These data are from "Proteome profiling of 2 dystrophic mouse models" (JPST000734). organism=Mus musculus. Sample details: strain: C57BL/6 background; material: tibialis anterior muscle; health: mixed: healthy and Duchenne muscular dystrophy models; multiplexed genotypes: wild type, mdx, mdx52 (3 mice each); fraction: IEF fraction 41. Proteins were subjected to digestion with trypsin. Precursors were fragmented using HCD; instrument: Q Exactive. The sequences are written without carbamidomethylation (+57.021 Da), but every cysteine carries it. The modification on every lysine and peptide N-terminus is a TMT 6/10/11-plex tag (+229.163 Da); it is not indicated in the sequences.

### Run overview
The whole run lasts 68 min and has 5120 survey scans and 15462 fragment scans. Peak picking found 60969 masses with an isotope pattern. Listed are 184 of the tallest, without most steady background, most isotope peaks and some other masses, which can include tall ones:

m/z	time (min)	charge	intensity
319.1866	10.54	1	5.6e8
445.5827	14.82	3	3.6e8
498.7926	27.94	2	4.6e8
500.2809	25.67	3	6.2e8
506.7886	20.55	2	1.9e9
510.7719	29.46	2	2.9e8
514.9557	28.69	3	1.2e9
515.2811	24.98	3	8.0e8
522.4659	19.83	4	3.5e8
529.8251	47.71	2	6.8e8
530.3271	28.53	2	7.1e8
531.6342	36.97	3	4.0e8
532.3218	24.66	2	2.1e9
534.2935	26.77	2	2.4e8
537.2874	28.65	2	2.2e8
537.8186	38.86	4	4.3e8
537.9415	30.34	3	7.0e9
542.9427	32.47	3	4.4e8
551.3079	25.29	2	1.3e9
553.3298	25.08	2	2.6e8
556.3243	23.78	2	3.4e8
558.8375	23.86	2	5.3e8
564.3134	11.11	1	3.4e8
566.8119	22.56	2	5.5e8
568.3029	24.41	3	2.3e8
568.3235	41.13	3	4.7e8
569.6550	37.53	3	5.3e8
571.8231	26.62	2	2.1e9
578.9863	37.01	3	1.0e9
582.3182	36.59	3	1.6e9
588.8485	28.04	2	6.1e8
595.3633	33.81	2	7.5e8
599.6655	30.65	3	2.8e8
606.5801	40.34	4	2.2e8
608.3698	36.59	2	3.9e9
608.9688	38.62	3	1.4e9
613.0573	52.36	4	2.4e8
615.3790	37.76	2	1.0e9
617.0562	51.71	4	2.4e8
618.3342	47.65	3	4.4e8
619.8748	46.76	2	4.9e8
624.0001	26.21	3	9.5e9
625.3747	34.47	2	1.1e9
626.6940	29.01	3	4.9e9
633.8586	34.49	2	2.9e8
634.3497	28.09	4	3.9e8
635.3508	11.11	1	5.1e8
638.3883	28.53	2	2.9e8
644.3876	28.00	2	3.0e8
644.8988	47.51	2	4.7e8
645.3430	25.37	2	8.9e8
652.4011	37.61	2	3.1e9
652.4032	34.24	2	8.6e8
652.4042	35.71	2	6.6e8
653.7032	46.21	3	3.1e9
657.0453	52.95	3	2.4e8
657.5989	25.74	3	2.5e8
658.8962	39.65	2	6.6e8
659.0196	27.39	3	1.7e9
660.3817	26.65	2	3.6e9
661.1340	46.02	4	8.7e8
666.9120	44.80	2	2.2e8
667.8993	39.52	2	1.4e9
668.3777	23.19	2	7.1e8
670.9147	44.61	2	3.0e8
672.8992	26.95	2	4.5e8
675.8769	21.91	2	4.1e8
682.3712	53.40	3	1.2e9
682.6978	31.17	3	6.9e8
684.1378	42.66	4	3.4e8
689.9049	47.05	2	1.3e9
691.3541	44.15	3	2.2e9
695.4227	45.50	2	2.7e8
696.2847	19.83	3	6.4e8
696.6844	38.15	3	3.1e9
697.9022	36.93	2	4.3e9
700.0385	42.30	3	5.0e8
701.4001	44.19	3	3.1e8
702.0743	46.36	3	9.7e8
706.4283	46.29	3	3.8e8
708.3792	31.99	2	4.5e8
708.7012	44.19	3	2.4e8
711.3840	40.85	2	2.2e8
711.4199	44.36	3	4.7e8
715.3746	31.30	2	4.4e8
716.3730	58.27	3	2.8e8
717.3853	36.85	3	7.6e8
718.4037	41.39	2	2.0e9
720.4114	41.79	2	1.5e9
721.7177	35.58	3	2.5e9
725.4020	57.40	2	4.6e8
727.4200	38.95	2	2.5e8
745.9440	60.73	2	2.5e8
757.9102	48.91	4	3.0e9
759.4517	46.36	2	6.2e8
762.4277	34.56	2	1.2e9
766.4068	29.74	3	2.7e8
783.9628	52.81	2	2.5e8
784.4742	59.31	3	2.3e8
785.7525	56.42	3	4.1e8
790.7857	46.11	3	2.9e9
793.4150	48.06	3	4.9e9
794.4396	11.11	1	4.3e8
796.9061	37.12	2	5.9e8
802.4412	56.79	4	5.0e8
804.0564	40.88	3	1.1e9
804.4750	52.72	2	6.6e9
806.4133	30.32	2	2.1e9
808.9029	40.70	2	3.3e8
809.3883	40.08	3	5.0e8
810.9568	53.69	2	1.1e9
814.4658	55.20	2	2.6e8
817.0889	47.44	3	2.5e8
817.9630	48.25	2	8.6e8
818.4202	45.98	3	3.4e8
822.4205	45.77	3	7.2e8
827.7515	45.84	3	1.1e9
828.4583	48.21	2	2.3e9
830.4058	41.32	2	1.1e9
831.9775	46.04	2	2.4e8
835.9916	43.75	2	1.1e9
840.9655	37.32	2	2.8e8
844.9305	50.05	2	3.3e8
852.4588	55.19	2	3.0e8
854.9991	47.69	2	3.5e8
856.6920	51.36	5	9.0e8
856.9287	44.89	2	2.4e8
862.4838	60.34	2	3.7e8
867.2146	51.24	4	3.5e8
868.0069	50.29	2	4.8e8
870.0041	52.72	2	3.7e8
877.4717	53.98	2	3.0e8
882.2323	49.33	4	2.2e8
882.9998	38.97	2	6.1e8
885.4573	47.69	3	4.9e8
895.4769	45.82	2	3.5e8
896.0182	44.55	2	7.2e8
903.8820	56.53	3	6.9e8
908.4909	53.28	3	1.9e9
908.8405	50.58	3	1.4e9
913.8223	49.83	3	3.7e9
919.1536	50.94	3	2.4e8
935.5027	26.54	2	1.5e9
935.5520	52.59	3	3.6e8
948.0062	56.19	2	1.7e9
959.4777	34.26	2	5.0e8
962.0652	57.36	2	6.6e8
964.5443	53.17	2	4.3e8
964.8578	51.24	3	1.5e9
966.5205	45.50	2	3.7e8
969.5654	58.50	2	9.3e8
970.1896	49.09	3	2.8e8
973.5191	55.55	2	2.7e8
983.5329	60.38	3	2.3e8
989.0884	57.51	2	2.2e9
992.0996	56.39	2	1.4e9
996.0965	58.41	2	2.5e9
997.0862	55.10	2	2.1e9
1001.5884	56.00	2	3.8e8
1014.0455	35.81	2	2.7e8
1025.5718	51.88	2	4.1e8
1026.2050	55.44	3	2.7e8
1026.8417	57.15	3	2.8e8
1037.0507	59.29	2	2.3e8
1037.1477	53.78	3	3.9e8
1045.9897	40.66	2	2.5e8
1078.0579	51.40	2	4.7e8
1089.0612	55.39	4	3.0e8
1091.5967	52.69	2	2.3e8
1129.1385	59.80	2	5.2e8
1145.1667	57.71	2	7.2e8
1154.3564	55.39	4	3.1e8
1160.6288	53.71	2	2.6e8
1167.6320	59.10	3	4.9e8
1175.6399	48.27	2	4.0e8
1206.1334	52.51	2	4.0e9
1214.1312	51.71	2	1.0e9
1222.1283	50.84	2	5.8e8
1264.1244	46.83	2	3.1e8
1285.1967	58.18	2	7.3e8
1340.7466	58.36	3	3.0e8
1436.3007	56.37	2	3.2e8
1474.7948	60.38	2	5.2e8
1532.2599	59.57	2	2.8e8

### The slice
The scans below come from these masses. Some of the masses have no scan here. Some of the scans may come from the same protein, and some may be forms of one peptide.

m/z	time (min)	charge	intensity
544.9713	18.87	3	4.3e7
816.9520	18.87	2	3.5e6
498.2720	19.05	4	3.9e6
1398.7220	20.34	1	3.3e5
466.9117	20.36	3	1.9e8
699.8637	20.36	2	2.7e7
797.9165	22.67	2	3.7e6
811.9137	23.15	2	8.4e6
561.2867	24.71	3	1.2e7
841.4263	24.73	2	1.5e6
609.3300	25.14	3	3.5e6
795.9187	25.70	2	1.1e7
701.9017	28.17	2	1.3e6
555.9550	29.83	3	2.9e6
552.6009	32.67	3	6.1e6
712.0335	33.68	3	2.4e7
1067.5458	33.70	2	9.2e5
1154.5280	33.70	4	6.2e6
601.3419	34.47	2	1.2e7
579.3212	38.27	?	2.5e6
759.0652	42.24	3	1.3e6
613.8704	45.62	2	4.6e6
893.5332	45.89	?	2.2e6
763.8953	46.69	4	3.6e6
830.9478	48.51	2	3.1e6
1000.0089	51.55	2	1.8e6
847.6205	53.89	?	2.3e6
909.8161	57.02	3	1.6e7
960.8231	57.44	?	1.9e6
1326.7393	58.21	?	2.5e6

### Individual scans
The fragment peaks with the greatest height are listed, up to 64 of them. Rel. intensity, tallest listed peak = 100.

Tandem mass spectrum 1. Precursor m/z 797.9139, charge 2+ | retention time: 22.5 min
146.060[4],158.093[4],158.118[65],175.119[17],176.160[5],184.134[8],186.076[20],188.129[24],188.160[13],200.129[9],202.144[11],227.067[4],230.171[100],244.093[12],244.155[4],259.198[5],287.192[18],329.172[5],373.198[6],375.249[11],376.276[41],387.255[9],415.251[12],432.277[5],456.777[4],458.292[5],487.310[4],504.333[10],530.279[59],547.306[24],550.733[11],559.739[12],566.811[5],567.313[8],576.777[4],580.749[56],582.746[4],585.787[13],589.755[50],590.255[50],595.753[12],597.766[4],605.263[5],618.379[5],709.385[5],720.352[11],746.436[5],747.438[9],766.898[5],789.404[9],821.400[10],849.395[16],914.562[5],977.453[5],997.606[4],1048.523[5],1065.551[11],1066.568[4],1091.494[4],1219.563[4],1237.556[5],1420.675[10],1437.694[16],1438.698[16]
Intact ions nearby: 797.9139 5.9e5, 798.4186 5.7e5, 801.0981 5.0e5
Possible sequences: {"GQDW[Trp->Kynurenin]EQNQK": "90%"}
Protein: Deaminated glutathione amidase (Nit1, Q8VDK1)
Annotated peaks: cleaved tag 230.171; a1 259.198; b1 287.192; y1 376.276; a2 387.255; b2 415.251; y2-NH3 487.310; y2 504.333; b3 530.279; y3 618.379; b4 720.352; y4 746.436; precursor-NH3++ 789.404; a5 821.400; b5 849.395; b6 977.453; y6-NH3 1048.523; y6 1065.551; b7 1091.494; b8 1219.563

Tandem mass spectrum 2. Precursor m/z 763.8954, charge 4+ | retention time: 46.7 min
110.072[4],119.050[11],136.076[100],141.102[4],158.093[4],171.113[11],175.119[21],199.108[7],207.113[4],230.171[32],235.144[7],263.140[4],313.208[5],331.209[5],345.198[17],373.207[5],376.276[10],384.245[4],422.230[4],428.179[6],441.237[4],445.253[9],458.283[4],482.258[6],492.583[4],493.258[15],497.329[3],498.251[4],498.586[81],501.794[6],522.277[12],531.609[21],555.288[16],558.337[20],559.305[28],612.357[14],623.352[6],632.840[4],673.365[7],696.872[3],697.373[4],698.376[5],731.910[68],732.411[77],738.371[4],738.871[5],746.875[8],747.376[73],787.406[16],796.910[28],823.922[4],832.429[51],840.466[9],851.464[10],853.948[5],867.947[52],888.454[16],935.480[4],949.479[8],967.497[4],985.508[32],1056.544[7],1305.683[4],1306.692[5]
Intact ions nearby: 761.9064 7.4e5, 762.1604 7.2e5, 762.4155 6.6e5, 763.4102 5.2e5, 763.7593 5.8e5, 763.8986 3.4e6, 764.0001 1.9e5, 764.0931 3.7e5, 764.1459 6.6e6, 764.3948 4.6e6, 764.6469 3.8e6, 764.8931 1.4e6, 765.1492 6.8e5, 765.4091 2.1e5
Possible sequences: {"DHYKDFGGDVAAYVAPTNDLNGVR": "99%"}
Protein: Clustered mitochondria protein homolog (Cluh, Q5SW19)
Annotated peaks: immonium H 110.072; immonium Y 136.076; y1-NH3 158.093; internal VA 171.113; y1 175.119; internal PT 199.108; cleaved tag 230.171; internal YV-CO 235.144; internal YV 263.140; y3 331.209; b1 345.198; b5+++ 373.207; b6+++ 422.230; internal PTND 428.179; b7+++ 441.237; y4 445.253; b2 482.258; y9++ 493.258; b9+++ 498.586; b4++ 501.794; b10+++ 531.609; b11+++ 555.288; y5 558.337; b5++ 559.305; b6++ 632.840; y6 673.365; b9-H2O++ 738.371; b9-H2O++ 13C 738.871; b9++ 747.376; y7 787.406; b10++ 796.910; b11-NH3++ 823.922; b11++ 832.429; b12++ 867.947; y8 888.454; b13++ 949.479; y9-H2O 967.497; y9 985.508; y10 1056.544

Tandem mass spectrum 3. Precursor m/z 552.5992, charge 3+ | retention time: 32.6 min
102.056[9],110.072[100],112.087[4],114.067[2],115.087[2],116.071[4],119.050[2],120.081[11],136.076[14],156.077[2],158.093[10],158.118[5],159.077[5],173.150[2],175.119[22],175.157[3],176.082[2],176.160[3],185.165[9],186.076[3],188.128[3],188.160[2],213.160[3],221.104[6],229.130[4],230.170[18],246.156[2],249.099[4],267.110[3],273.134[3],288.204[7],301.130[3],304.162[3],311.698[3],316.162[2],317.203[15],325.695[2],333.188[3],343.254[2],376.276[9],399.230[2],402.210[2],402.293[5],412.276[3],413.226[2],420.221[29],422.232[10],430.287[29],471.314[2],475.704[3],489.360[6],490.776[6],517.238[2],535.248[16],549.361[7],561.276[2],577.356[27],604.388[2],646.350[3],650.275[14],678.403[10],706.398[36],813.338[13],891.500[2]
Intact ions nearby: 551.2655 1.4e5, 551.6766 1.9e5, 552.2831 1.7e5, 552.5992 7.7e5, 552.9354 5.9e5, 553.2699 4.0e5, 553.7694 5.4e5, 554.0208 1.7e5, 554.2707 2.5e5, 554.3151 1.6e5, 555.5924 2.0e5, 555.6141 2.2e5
Possible sequences: {"SLFEHYDDSSAR": "99%"}
Protein: Cardiomyopathy-associated protein 5 (Cmya5, Q70KF4)
Annotated peaks: immonium E 102.056; immonium H 110.072; immonium R-NH3 112.087; immonium F 120.081; immonium Y 136.076; y1-NH3 158.093; internal SA 159.077; y1 175.119; y2-NH3 229.130; cleaved tag 230.170; y2 246.156; internal EH-H2O 249.099; internal EH 267.110; internal HY-CO 273.134; internal HY 301.130; y3-NH3 316.162; b1 317.203; y3 333.188; y4-H2O 402.210; a2 402.293; b2-H2O 412.276; b5-H2O++ 413.226; y4 420.221; b5++ 422.232; b2 430.287; y8++ 475.704; y5-H2O 517.238; y5 535.248; a3 549.361; b7++ 561.276; b3 577.356; y6 650.275; a4 678.403; b4 706.398; y7 813.338

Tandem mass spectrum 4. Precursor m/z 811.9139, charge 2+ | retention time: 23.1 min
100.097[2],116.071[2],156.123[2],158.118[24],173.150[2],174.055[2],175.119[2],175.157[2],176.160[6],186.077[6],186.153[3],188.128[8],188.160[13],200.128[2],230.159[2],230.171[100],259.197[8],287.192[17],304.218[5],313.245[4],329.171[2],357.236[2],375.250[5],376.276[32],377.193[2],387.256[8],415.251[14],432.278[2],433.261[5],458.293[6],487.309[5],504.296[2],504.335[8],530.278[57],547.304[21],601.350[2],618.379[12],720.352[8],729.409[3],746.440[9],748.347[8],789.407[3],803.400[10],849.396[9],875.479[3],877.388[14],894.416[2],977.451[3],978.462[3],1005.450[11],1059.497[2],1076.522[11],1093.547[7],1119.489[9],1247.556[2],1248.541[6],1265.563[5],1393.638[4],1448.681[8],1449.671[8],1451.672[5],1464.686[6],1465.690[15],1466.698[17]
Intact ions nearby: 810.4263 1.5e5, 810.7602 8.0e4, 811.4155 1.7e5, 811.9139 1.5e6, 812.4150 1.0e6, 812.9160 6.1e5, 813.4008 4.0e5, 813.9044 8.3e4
Compared with scan 1, the neutral mass is about 28.00 Da heavier. The peaks in common include that scan's b1, b2, b3, y1, y2, y3 and y4. Moved by the same mass: that scan's b4 to 748.347, b5 to 877.388, b6 to 1005.450, b7 to 1119.489, b8 to 1247.556.
Possible sequences: {"GQDW[Dioxidation]EQNQK": "90%"}
Protein: Deaminated glutathione amidase (Nit1, Q8VDK1)
Annotated peaks: cleaved tag 230.171; a1 259.197; b1 287.192; y1 376.276; a2 387.256; b2 415.251; y2-NH3 487.309; y2 504.335; b3 530.278; y3-NH3 601.350; y3 618.379; a4 720.352; y4-NH3 729.409; y4 746.440; b4 748.347; precursor-NH3++ 803.400; a5 849.396; y5 875.479; b5 877.388; a6 977.451; a6 13C 978.462; b6 1005.450; y6-NH3 1076.522; y6 1093.547; b7 1119.489; b8 1247.556

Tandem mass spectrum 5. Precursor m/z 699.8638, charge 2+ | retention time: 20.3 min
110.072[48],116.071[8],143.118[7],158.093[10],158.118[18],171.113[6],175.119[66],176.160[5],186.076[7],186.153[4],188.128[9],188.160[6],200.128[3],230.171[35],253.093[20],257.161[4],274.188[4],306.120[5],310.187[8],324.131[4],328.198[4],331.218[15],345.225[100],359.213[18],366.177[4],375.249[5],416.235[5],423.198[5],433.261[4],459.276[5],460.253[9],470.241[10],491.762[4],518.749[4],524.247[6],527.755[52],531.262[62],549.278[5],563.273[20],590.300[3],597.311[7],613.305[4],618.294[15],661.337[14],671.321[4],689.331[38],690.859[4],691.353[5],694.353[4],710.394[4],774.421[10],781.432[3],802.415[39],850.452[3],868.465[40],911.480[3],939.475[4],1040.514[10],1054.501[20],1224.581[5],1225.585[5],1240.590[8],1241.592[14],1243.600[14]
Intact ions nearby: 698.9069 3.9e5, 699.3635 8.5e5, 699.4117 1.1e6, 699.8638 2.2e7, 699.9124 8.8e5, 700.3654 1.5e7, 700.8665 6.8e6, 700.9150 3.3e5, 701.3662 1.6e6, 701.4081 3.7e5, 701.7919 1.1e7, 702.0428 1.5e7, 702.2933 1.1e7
Possible sequences: {"EGDSALHDAVR": "99%"}
Protein: Ankyrin repeat domain-containing protein 2 (Ankrd2, Q9WV06)
Annotated peaks: immonium H 110.072; internal AV-CO 143.118; y1-NH3 158.093; internal AV 171.113; y1 175.119; cleaved tag 230.171; internal HD 253.093; y2-NH3 257.161; y2 274.188; internal HDA 324.131; y3-NH3 328.198; a1 331.218; y3 345.225; b1 359.213; internal LHD 366.177; b2 416.235; internal HDAV 423.198; y4 460.253; b7++ 470.241; b8-H2O++ 518.749; b8++ 527.755; b3 531.262; b9++ 563.273; a4 590.300; y5 597.311; b4 618.294; a5 661.337; b5-H2O 671.321; b5 689.331; precursor-H2O++ 690.859; precursor-NH3++ 691.353; y6 710.394; a6 774.421; y7 781.432; b6 802.415; y8-H2O 850.452; y8 868.465; a7 911.480; b7 939.475; y10 1040.514; b8 1054.501

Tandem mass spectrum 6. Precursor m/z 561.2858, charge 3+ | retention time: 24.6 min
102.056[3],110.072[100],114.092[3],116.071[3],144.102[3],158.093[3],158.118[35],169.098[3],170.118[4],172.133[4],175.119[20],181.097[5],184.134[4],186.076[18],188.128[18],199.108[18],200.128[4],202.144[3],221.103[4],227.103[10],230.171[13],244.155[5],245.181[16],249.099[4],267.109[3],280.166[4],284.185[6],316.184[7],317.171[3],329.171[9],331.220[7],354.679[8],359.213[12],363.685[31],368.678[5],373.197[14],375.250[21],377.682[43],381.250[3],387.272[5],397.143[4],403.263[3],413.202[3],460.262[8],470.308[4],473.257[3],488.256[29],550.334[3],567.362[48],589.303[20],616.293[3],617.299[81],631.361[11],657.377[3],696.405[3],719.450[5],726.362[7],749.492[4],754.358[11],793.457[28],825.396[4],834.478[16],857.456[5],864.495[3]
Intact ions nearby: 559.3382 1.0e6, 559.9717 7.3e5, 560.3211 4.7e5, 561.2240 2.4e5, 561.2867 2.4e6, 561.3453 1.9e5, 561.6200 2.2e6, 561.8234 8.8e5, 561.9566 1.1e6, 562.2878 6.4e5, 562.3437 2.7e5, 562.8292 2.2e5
Possible sequences: {"EEEHAPEPM[Oxidation]VLR": "99%"}
Protein: Cardiomyopathy-associated protein 5 (Cmya5, Q70KF4)
Annotated peaks: immonium E 102.056; immonium H 110.072; y1-NH3 158.093; internal AP 169.098; y1 175.119; internal PE-CO 199.108; internal PE 227.103; cleaved tag 230.171; internal EH-H2O 249.099; internal EH 267.109; y5-CH4SO++ 284.185; y5++ 316.184; a1 331.220; b1 359.213; b4-H2O++ 368.678; b4++ 377.682; y3 387.272; b5++ 413.202; a2 460.262; y4-CH4SO 470.308; b2 488.256; y5-CH4SO 567.362; a3 589.303; b3 617.299; y5 631.361; y6-CH4SO 696.405; a4 726.362; b4 754.358; y7-CH4SO 793.457; b5 825.396; y7 857.456; y8-CH4SO 864.495

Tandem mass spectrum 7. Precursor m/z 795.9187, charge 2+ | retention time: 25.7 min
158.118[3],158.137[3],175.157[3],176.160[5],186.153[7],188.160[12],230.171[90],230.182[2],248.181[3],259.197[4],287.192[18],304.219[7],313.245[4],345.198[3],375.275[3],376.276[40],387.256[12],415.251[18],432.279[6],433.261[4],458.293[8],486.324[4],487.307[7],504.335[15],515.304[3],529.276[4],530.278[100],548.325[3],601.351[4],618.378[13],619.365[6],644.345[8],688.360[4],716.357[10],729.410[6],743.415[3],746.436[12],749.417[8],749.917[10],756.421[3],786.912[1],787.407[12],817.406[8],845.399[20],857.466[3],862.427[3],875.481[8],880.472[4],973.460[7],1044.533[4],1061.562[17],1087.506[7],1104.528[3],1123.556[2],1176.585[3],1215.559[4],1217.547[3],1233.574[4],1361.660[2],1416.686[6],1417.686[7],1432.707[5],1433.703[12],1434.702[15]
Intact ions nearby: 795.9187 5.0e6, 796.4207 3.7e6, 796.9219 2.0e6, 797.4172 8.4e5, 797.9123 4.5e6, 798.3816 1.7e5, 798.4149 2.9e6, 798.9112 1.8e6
Relative to scan 1, the neutral mass is about 3.99 Da lighter. Shared peaks include scan 1's b1, b2, b3, y1, y2, y3 and y4. Moved by the same mass: scan 1's b4 to 716.357, b5 to 845.399, b6 to 973.460, b7 to 1087.506, b8 to 1215.559.
Possible sequences: {"GQDWEQNQK": "99%"}
Protein: Deaminated glutathione amidase (Nit1, Q8VDK1)
Annotated peaks: cleaved tag 230.171; a1 259.197; b1 287.192; y1 376.276; a2 387.256; b2 415.251; y2-H2O 486.324; y2-NH3 487.307; y2 504.335; b3 530.278; y3-NH3 601.351; y3 618.378; a4 688.360; b4 716.357; y4-NH3 729.410; y4 746.436; precursor-H2O++ 786.912; precursor-NH3++ 787.407; a5 817.406; b5 845.399; y5-H2O 857.466; y5 875.481; b6 973.460; y6-NH3 1044.533; y6 1061.562; b7 1087.506; y7 1176.585; b8 1215.559

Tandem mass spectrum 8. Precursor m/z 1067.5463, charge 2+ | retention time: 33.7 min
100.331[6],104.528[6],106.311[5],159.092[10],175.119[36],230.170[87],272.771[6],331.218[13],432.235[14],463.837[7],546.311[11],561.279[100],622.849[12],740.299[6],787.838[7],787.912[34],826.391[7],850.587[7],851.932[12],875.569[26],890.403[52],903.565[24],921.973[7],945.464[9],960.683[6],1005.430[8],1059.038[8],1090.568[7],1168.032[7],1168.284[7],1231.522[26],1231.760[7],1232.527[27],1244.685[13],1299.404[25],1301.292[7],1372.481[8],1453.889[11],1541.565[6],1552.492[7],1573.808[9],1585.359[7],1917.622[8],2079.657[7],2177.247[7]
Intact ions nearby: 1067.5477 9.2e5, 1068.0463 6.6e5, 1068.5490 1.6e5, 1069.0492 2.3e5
Possible sequences: {"TQSKPEDE[Methyl]ADEWAR": "75%", "TQSKPEDEAD[Methyl]EWAR": "15%"}
Protein: LIM domain-binding protein 3 (Ldb3, Q9JKS4)
Annotated peaks (first sequence): immonium W 159.092; y1 175.119; cleaved tag 230.170; b1 331.218; y3 432.235; b3 546.311; y4 561.279; b7++ 622.849; b11++ 851.932; a4 875.569; y7 890.403; b4 903.565; y8 1005.430; precursor-NH3++ 1059.038; y10 1231.522; y10 13C 1232.527; b7 1244.685; b10 1573.808

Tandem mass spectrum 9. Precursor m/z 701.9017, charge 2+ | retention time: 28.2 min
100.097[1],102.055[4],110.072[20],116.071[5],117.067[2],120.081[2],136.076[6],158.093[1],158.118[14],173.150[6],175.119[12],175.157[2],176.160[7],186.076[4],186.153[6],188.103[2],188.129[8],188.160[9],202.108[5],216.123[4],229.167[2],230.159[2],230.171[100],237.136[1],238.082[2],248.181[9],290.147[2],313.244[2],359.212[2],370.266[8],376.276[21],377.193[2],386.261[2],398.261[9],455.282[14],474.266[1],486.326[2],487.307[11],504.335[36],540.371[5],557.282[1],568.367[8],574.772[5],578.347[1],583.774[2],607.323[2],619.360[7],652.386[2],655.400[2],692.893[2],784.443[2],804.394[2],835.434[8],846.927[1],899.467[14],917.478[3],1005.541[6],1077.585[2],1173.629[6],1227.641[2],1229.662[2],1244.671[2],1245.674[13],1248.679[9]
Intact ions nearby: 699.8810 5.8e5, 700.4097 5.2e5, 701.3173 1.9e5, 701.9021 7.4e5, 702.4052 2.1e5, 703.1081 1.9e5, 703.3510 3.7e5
Possible sequences: {"PAGLSEDQK": "99%"}
Protein: Cardiomyopathy-associated protein 5 (Cmya5, Q70KF4)
Annotated peaks: immonium E 102.055; cleaved tag 230.171; a2 370.266; y1 376.276; b2 398.261; b3 455.282; y2-H2O 486.326; y2-NH3 487.307; y2 504.335; a4 540.371; b4 568.367; y3 619.360; b5 655.400; precursor-H2O++ 692.893; b6 784.443; y5 835.434; b7 899.467; y7 1005.541

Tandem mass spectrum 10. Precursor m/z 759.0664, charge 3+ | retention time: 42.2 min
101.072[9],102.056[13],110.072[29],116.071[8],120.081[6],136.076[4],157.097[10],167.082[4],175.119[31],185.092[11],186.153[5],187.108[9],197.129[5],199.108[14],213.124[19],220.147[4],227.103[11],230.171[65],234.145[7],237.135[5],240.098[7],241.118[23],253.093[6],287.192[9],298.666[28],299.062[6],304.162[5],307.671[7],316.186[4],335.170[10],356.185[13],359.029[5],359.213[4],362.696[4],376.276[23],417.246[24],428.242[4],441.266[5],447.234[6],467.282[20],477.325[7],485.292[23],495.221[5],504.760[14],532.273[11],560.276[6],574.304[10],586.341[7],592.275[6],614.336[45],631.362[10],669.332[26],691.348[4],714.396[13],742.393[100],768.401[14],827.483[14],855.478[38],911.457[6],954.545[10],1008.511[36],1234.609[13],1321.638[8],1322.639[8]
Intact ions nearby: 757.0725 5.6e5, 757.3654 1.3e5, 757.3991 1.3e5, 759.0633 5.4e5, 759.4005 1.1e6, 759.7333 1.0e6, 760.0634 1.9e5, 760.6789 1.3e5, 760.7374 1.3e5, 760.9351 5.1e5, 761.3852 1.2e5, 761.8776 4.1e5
Possible sequences: {"GPTEQLVSPEPE[Methyl]VHDIER": "90%"}
Protein: Protein phosphatase 1A (Ppm1a, P49443)
Annotated peaks: immonium Q 101.072; immonium E 102.056; immonium H 110.072; internal SP-CO 157.097; internal SP-H2O 167.082; y1 175.119; internal SP 185.092; internal VS 187.108; internal PT 199.108; internal PE[Methyl]-CO 213.124; internal PE 227.103; cleaved tag 230.171; internal VH 237.135; internal PE[Methyl] 241.118; internal HD 253.093; b1 287.192; y2 304.162; y5++ 335.170; y3 417.246; b3-H2O 467.282; b3 485.292; internal E[Methyl]VHD 495.221; y8++ 504.760; y4 532.273; y9-H2O++ 560.276; a4 586.341; internal PE[Methyl]VHD 592.275; b4 614.336; y5 669.332; a5 714.396; b5 742.393; y6 768.401; a6 827.483; b6 855.478; y7 911.457; b7 954.545; y8 1008.511; y10 1234.609; y11 1321.638; y11 13C 1322.639

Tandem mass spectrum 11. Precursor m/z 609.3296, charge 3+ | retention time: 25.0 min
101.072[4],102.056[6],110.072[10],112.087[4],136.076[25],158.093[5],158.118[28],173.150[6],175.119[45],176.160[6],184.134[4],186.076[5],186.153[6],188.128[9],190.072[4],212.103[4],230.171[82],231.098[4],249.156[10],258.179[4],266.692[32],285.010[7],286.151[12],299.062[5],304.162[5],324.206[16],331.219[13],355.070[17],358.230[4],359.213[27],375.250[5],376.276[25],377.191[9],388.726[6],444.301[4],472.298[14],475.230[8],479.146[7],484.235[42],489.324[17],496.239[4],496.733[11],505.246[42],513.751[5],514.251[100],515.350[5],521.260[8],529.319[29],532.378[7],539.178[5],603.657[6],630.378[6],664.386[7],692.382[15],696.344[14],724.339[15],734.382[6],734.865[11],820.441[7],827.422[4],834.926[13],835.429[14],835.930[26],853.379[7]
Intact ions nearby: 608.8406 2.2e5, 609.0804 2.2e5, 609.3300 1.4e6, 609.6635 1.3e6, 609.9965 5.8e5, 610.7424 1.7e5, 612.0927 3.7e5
Possible sequences: {"ELFDRCEN[Deamidated]KR": "99%"}
Protein: ADP-ribosylation factor-binding protein GGA3 (Gga3, Q8BMI3)
Annotated peaks: immonium E 102.056; immonium R-NH3 112.087; y1-NH3 158.093; y1 175.119; cleaved tag 230.171; y2-NH3++ 258.179; y2++ 266.692; y3++ 324.206; a1 331.219; b1 359.213; y4++ 388.726; a2 444.301; b2 472.298; y2-NH3 515.350; y2 532.378; precursor-NH3+++ 603.657; y3-NH3 630.378

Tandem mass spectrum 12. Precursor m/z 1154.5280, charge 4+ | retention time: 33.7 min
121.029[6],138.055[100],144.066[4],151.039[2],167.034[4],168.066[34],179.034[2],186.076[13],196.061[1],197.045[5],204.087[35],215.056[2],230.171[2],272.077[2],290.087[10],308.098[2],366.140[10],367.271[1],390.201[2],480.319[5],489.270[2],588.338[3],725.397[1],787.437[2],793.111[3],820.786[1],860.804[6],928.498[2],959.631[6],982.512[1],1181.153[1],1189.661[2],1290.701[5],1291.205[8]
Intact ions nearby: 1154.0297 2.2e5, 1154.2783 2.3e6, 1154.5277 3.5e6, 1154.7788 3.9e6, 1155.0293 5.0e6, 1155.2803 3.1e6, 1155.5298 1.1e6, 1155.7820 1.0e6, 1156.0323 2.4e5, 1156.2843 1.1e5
Possible sequences: {"CVVHYEN[Glycan:HexNAc4Hex5NeuGc2]STVPEKK via the M+1 peak": "90%"}
Protein: Haptoglobin (Hp, Q61646)
Annotated peaks: oxonium HexNAc fragment 138.055; oxonium HexNAc fragment 144.066; oxonium HexNAc-2H2O 168.066; oxonium HexNAc-H2O 186.076; oxonium HexNAc 204.087; cleaved tag 230.171; oxonium NeuGc-H2O 290.087; oxonium NeuGc 308.098; oxonium HexHexNAc 366.140; y2++ 367.271; b1 390.201; y4++ 480.319; b2 489.270; b3 588.338; b4 725.397; Y0+++ 793.111; Y1+++ 860.804; Y2+++ 928.498; y4 959.631; Y3+++ 982.512; Y1++ 1290.701; Y1++ 13C 1291.205

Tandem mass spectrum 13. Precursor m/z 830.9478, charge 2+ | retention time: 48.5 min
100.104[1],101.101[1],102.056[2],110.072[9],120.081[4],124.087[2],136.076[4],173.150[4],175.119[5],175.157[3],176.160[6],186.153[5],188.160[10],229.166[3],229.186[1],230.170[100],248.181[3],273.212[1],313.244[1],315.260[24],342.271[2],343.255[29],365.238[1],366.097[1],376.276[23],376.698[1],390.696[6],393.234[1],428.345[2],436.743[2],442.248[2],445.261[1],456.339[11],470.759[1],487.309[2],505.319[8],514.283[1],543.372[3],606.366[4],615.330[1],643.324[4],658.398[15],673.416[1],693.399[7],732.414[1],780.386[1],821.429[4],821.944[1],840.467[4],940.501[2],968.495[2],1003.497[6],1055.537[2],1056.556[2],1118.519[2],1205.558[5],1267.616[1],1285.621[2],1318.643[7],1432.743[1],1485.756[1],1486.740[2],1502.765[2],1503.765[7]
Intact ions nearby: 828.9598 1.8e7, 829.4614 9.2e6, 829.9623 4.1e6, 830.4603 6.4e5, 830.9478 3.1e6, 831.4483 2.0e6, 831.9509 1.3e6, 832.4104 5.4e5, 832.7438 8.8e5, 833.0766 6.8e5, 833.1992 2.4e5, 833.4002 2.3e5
Possible sequences: {"ILSDM[Dioxidation]FSTEK": "90%"}
Protein: Carboxylesterase 1C (Ces1c, P23953)
Annotated peaks: immonium E 102.056; immonium F 120.081; cleaved tag 230.170; a1 315.260; b1 343.255; internal SDM[Dioxidation] 366.097; y1 376.276; a2 428.345; b2 456.339; y2-H2O 487.309; y2 505.319; b3 543.372; y3 606.366; b4 658.398; y4 693.399; b5 821.429; precursor-H2O++ 821.944; y5 840.467; a6 940.501; b6 968.495; y6 1003.497; b7 1055.537; y7 1118.519; y8 1205.558; b9-H2O 1267.616; b9 1285.621; y9 1318.643

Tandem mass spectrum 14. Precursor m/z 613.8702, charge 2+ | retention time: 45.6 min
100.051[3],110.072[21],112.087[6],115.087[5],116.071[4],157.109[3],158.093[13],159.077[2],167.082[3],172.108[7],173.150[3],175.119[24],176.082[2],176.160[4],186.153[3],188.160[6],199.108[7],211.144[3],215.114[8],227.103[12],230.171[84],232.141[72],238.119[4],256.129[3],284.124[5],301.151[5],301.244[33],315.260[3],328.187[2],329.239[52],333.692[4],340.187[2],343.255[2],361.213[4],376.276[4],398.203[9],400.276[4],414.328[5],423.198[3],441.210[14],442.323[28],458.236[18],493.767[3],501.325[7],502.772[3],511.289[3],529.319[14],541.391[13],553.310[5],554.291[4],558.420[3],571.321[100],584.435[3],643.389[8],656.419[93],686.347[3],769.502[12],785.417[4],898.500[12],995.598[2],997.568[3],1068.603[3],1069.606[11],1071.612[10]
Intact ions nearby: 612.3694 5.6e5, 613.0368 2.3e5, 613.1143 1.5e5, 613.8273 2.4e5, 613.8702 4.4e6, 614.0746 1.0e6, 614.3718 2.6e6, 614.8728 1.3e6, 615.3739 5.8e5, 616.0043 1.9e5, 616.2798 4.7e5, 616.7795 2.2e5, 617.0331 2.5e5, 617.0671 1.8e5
Possible sequences: {"VIVDIPEGR": "99%"}
Protein: SH3 domain-containing protein 19 (Sh3d19, Q91X43)
Annotated peaks: immonium R-NH3 112.087; y1-H2O 157.109; y1-NH3 158.093; y1 175.119; internal PE-CO 199.108; internal IP 211.144; y2-NH3 215.114; internal PE 227.103; cleaved tag 230.171; y2 232.141; internal PEG 284.124; a1 301.244; internal IVD 328.187; b1 329.239; internal IPE 340.187; a2 414.328; y4-NH3 441.210; b2 442.323; y4 458.236; b3 541.391; y5-H2O 553.310; y5-NH3 554.291; y5 571.321; b4 656.419; y6 686.347; b5 769.502; y7 785.417; y8 898.500; b7 995.598

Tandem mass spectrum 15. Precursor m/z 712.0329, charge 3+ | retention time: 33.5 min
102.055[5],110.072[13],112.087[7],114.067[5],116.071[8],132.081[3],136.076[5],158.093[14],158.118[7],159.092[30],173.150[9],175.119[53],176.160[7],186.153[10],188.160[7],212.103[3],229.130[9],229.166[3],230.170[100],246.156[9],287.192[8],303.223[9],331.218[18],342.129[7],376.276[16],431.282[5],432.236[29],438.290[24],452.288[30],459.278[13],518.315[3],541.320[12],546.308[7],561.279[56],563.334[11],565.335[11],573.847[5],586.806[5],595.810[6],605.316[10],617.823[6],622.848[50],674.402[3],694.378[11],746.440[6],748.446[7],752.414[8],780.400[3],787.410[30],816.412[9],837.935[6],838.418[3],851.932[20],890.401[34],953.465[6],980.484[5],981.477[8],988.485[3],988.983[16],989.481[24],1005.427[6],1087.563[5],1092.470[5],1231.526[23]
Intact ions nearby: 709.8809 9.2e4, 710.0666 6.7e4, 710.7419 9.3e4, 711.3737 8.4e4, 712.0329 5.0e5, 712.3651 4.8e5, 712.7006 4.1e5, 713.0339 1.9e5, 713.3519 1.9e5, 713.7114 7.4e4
Possible sequences: {"TQSKPEDE[Methyl]ADEWAR": "90%"}
Protein: LIM domain-binding protein 3 (Ldb3, Q9JKS4)
Annotated peaks: immonium E 102.055; immonium R-NH3 112.087; y1-NH3 158.093; immonium W 159.092; y1 175.119; y2-NH3 229.130; cleaved tag 230.170; y2 246.156; a1 303.223; b1 331.218; internal PED 342.129; a2 431.282; y3 432.236; b4++ 452.288; b2 459.278; a3 518.315; b3 546.308; y4 561.279; b6++ 565.335; b7++ 622.848; b8++ 694.378; b10++ 787.410; y12++ 838.418; b11++ 851.932; y7 890.401; b13++ 980.484; y8 1005.427; y10 1231.526

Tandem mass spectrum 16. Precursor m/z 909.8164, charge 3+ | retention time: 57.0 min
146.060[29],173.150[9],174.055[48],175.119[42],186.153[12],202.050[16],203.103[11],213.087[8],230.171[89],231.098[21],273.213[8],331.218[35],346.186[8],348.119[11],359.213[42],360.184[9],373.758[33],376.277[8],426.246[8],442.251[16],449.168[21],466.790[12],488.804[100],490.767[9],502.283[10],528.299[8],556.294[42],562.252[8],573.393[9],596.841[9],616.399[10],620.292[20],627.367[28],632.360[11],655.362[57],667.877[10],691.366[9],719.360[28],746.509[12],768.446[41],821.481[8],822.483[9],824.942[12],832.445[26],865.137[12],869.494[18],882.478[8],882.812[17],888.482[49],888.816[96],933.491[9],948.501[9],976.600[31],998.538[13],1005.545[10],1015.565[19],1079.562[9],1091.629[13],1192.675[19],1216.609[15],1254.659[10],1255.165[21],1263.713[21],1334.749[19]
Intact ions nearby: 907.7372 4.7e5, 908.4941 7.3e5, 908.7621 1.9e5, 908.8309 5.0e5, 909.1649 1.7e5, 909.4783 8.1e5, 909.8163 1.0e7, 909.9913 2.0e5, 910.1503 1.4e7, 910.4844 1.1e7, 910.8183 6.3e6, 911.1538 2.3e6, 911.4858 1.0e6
Possible sequences: {"EM[Oxidation]NVLTEW[Dioxidation]LAATDTELTKR": "85%"}
Protein: Dystrophin (Dmd, P11531)
Annotated peaks: y1 175.119; cleaved tag 230.171; a1 331.218; b1 359.213; y4++ 373.758; b2-CH4SO 442.251; internal TEW[Dioxidation] 449.168; y6++ 488.804; b3-CH4SO 556.294; internal LTEW[Dioxidation] 562.252; y8++ 596.841; y3-NH3 616.399; b3 620.292; y9++ 632.360; b4-CH4SO 655.362; y10++ 667.877; a4 691.366; b4 719.360; y4 746.509; b5-CH4SO 768.446; y12-NH3++ 824.942; b5 832.445; b6-CH4SO 869.494; precursor-CH4SO+++ 888.482; precursor-CH4SO+++ 13C 888.816; b6 933.491; y14++ 948.501; y6 976.600; b7-CH4SO 998.538; y7 1091.629; y8 1192.675; b8-CH4SO 1216.609; y9 1263.713; y10 1334.749

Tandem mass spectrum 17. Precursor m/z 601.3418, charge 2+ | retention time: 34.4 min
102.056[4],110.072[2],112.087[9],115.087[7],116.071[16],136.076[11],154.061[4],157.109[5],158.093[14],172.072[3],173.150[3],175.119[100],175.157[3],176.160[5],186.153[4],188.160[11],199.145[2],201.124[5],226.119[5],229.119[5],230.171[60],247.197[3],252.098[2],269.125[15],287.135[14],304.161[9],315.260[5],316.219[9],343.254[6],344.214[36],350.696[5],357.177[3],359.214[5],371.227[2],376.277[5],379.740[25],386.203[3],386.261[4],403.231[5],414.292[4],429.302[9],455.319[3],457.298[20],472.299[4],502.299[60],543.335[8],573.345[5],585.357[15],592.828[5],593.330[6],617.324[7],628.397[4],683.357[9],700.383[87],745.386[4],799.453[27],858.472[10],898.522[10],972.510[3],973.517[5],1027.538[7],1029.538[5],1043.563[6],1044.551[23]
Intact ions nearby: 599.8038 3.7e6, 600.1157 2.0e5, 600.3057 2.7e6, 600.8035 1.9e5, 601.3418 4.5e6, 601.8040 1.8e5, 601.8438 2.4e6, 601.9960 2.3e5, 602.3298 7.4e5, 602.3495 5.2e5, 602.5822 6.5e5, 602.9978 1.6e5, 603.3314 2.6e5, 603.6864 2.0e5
Possible sequences: {"NLQDVVER": "99%"}
Protein: DNA ligase 3 (Lig3, P97386)
Annotated peaks: immonium E 102.056; immonium R-NH3 112.087; y1-H2O 157.109; y1-NH3 158.093; y1 175.119; internal VV 199.145; internal VE-CO 201.124; internal VE 229.119; cleaved tag 230.171; y2-NH3 287.135; y2 304.161; a1 316.219; b1 344.214; internal LQD 357.177; y3-NH3 386.203; y3 403.231; a2 429.302; b2 457.298; y4 502.299; b3 585.357; precursor-NH3++ 592.828; precursor-NH3++ 13C 593.330; y5 617.324; b4-NH3 683.357; b4 700.383; y6 745.386; b5 799.453; y7 858.472; b6 898.522

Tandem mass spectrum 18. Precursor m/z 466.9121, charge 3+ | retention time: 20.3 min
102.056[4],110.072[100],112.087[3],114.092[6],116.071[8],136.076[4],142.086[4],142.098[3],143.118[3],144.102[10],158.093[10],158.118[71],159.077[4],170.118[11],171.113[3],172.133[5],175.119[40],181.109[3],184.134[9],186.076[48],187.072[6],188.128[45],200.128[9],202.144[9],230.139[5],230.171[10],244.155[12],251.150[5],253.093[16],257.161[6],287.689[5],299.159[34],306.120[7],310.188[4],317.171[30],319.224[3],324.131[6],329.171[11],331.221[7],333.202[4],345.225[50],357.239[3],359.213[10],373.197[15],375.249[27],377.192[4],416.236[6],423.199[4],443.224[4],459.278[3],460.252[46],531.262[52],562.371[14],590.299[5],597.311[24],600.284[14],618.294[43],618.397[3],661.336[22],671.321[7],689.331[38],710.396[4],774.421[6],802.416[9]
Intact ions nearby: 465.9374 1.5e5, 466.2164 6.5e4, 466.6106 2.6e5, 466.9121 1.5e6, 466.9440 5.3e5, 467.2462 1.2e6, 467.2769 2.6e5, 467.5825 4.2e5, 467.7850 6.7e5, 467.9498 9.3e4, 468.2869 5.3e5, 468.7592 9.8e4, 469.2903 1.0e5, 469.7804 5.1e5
The same neutral mass as scan 5, at another charge and at about the same time. The peaks in common include that scan's b4, b5, b6, y1, y3, y4, y5 and y6.
Possible sequences: {"EGDSALHDAVR": "99%"}
Protein: Ankyrin repeat domain-containing protein 2 (Ankrd2, Q9WV06)
Annotated peaks: immonium E 102.056; immonium H 110.072; immonium R-NH3 112.087; internal AV-CO 143.118; y1-NH3 158.093; internal SA 159.077; internal AV 171.113; y1 175.119; internal DA 187.072; cleaved tag 230.171; internal LH 251.150; internal HD 253.093; y2-NH3 257.161; y5++ 299.159; internal HDA 324.131; a1 331.221; y3 345.225; b1 359.213; b2 416.236; internal HDAV 423.199; y4-NH3 443.224; y4 460.252; b3 531.262; a4 590.299; y5 597.311; b4-H2O 600.284; b4 618.294; a5 661.336; b5-H2O 671.321; b5 689.331; y6 710.396; a6 774.421; b6 802.416

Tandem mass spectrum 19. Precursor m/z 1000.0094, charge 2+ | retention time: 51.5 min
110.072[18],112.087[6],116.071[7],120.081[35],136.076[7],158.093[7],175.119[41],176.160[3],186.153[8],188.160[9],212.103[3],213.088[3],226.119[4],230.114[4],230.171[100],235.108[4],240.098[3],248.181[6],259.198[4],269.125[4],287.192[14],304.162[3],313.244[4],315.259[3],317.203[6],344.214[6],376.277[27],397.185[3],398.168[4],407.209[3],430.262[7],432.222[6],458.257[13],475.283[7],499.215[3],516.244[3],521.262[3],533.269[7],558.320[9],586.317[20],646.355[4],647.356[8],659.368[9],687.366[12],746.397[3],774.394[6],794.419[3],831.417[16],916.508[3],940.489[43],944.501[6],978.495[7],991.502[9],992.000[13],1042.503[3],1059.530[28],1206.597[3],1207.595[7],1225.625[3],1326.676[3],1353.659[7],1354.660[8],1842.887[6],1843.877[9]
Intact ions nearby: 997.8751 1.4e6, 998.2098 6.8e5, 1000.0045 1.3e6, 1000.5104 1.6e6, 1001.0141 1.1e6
Possible sequences: {"GGNQTSGIDFFITQER": "99%"}
Protein: Nonsense-mediated mRNA decay factor SMG9 (Smg9, Q9DB90)
Annotated peaks: immonium R-NH3 112.087; immonium F 120.081; y1-NH3 158.093; y1 175.119; internal QT-H2O 212.103; internal QT 230.114; cleaved tag 230.171; a1 259.198; b1 287.192; y2 304.162; b2 344.214; a3 430.262; y3 432.222; b3 458.257; y4-NH3 516.244; y4 533.269; a4 558.320; b4 586.317; y5 646.355; a5 659.368; b5 687.366; a6 746.397; b6 774.394; b7 831.417; a8 916.508; y7 940.489; b8 944.501; precursor-NH3++ 991.502; precursor-NH3++ 13C 992.000; b9-NH3 1042.503; b9 1059.530; b10 1206.597; y10 1225.625; b11 1353.659; b11 13C 1354.660

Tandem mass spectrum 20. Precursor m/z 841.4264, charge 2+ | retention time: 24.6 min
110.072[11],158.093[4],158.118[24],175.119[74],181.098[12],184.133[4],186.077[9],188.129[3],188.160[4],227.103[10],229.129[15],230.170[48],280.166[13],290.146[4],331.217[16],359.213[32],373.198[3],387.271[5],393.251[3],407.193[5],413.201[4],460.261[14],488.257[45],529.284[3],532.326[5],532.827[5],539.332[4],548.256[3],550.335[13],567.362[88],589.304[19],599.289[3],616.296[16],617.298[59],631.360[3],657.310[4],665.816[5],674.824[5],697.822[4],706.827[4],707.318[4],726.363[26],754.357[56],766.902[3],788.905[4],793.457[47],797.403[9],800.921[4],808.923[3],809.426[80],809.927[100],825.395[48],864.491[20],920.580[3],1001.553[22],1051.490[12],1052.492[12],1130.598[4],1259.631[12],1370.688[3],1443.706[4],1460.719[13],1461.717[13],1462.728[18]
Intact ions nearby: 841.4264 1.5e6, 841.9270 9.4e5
The same neutral mass as scan 6, in a different charge state and at about the same time. Shared peaks include that scan's b1, b2, b3, b4, b5, y1, y3 and y5.
Possible sequences: {"EEEHAPEPM[Oxidation]VLR": "99%"}
Protein: Cardiomyopathy-associated protein 5 (Cmya5, Q70KF4)
Annotated peaks: immonium H 110.072; y1-NH3 158.093; y1 175.119; cleaved tag 230.170; a1 331.217; b1 359.213; y3 387.271; a2 460.261; b2 488.257; y5-CH4SO 567.362; a3 589.304; b3-H2O 599.289; b3 617.298; y5 631.360; b10++ 697.822; a4 726.363; b4 754.357; y7-CH4SO 793.457; a5 797.403; precursor-CH4SO++ 809.426; precursor-CH4SO++ 13C 809.927; b5 825.395; y8-CH4SO 864.491; y9-CH4SO 1001.553; b7 1051.490; b7 13C 1052.492; y10-CH4SO 1130.598; y11-CH4SO 1259.631

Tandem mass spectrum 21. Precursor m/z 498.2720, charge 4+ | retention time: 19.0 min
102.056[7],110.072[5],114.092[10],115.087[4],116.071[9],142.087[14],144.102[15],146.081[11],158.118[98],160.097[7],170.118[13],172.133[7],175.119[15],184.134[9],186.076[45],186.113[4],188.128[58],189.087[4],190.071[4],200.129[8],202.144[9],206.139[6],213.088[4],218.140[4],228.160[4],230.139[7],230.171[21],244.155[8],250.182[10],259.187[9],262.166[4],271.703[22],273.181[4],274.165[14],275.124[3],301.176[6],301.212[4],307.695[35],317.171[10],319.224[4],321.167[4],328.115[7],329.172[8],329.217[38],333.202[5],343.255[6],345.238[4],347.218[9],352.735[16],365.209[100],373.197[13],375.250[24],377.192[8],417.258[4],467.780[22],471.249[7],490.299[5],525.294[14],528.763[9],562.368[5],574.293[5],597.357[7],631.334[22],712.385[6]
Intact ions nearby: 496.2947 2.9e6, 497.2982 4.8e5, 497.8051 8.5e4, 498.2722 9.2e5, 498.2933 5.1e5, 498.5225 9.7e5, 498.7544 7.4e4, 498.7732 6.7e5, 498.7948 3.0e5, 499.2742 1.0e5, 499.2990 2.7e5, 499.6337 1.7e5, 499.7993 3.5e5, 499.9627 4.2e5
Possible sequences: {"IRDDPDDTEATKR": "99%"}
Protein: Spermine oxidase (Smox, Q99K82)
Annotated peaks: immonium E 102.056; y1 175.119; cleaved tag 230.171; b2++ 250.182; b3++ 307.695; internal DDP 328.115; b1 343.255; y4++ 352.735; b4++ 365.209; y5++ 417.258; y6++ 467.780; b6++ 471.249; y7++ 525.294; b7++ 528.763; y8-NH3++ 574.293; b3-NH3 597.357; y9++ 631.334; b4-NH3 712.385

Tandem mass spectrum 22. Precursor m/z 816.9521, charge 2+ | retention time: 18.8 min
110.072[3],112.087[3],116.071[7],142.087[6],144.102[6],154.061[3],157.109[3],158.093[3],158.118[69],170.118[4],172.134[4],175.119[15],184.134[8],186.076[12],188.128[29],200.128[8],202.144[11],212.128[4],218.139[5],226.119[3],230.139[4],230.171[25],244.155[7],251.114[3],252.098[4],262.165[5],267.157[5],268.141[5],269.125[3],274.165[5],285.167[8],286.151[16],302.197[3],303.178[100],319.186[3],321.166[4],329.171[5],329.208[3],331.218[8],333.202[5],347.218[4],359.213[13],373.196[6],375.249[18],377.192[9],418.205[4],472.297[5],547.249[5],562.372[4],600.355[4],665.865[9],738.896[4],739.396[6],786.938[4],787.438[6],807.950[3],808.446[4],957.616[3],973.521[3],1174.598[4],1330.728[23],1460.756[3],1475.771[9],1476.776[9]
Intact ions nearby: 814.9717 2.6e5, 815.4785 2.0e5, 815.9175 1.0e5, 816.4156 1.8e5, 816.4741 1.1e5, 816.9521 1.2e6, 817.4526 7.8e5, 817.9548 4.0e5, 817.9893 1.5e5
Possible sequences: {"ELQKEEDQR": "99%"}
Protein: Cdc42-interacting protein 4 (Trip10, Q8CJ53)
Annotated peaks: immonium R-NH3 112.087; y1-H2O 157.109; y1-NH3 158.093; y1 175.119; cleaved tag 230.171; y2-H2O 285.167; y2-NH3 286.151; y2 303.178; a1 331.218; b1 359.213; y3 418.205; b2 472.297; y4 547.249; b3 600.355; b7++ 665.865; precursor-H2O++ 807.950; precursor-NH3++ 808.446; b4 957.616; b7 1330.728

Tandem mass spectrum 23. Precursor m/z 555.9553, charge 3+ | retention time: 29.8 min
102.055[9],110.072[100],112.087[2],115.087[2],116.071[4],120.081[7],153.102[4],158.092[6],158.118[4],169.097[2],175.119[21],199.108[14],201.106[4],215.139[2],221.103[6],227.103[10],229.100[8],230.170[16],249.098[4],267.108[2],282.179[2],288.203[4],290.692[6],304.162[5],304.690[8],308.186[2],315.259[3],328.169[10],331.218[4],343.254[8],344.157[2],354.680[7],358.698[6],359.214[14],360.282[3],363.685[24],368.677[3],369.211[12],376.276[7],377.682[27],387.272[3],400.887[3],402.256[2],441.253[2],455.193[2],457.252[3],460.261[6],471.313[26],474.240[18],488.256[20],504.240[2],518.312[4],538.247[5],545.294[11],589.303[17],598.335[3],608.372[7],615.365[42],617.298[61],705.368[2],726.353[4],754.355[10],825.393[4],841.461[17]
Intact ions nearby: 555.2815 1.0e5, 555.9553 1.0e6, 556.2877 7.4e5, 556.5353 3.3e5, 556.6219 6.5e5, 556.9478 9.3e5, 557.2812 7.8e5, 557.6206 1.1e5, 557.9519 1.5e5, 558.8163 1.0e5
Compared with scan 6, this peptide measures about 15.99 Da lighter. The peaks in common include that scan's b1, b2, b3, b4, b4++, b5, y1 and y3. Shifted by that mass, divided by the ion's charge: scan 6's y5 to 615.365, y5++ to 308.186, y7 to 841.461.
Possible sequences: {"EEEHAPEPMVLR": "99%"}
Protein: Cardiomyopathy-associated protein 5 (Cmya5, Q70KF4)
Annotated peaks: immonium E 102.055; immonium H 110.072; immonium R-NH3 112.087; y1-NH3 158.092; internal AP 169.097; y1 175.119; internal PE-CO 199.108; internal PM-CO 201.106; internal PE 227.103; internal PM 229.100; cleaved tag 230.170; internal EH-H2O 249.098; internal EH 267.108; y2 288.203; y5++ 308.186; internal PMV 328.169; a1 331.218; b1 359.214; b4-H2O++ 368.677; b4++ 377.682; y3 387.272; internal PMVL 441.253; internal PEPM 455.193; a2 460.261; b2 488.256; y4 518.312; a3 589.303; y5-NH3 598.335; y5 615.365; b3 617.298; b4 754.355; b5 825.393; y7 841.461

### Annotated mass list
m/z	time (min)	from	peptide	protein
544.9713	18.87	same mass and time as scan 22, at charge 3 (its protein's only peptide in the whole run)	ELQKEEDQR	Trip10 (rests on one peptide)
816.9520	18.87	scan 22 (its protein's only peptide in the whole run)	ELQKEEDQR	Trip10 (rests on one peptide)
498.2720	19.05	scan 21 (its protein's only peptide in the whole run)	IRDDPDDTEATKR	Smox (rests on one peptide)
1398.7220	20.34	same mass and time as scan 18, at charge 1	EGDSALHDAVR	Ankrd2
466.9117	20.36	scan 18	EGDSALHDAVR	Ankrd2
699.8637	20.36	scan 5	EGDSALHDAVR	Ankrd2
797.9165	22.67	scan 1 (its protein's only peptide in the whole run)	GQDW[Trp->Kynurenin]EQNQK	Nit1 (rests on one peptide)
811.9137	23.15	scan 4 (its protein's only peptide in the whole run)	GQDW[Dioxidation]EQNQK	Nit1 (rests on one peptide)
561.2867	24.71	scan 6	EEEHAPEPM[Oxidation]VLR	Cmya5
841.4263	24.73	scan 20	EEEHAPEPM[Oxidation]VLR	Cmya5
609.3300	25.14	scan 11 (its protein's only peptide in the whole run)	ELFDRCEN[Deamidated]KR	Gga3 (rests on one peptide)
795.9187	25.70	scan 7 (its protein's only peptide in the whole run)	GQDWEQNQK	Nit1 (rests on one peptide)
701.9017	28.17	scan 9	PAGLSEDQK	Cmya5
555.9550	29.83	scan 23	EEEHAPEPMVLR	Cmya5
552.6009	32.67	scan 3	SLFEHYDDSSAR	Cmya5
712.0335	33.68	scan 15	TQSKPEDE[Methyl]ADEWAR	Ldb3
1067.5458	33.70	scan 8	TQSKPEDE[Methyl]ADEWAR (site uncertain)	Ldb3
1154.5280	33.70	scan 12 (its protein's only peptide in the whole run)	CVVHYEN[Glycan:HexNAc4Hex5NeuGc2]STVPEKK via the M+1 peak	Hp (rests on one peptide)
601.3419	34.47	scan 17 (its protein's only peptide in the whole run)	NLQDVVER	Lig3 (rests on one peptide)
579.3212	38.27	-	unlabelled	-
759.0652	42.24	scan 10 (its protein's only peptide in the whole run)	GPTEQLVSPEPE[Methyl]VHDIER	Ppm1a (rests on one peptide)
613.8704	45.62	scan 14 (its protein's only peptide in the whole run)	VIVDIPEGR	Sh3d19 (rests on one peptide)
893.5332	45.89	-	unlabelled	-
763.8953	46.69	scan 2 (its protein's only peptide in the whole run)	DHYKDFGGDVAAYVAPTNDLNGVR	Cluh (rests on one peptide)
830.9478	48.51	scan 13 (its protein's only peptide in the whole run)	ILSDM[Dioxidation]FSTEK	Ces1c (rests on one peptide)
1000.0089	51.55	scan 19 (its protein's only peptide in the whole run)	GGNQTSGIDFFITQER	Smg9 (rests on one peptide)
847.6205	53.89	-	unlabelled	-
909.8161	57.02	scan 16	EM[Oxidation]NVLTEW[Dioxidation]LAATDTELTKR	Dmd
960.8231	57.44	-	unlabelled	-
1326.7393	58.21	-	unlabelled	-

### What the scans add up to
- Scans 3, 6, 9, 20 and 23: 3 peptides of Cardiomyopathy-associated protein 5 (Cmya5, Q70KF4). These scans cover residues 675-686, 2609-2617 and 3353-3364 of its 3739 residues.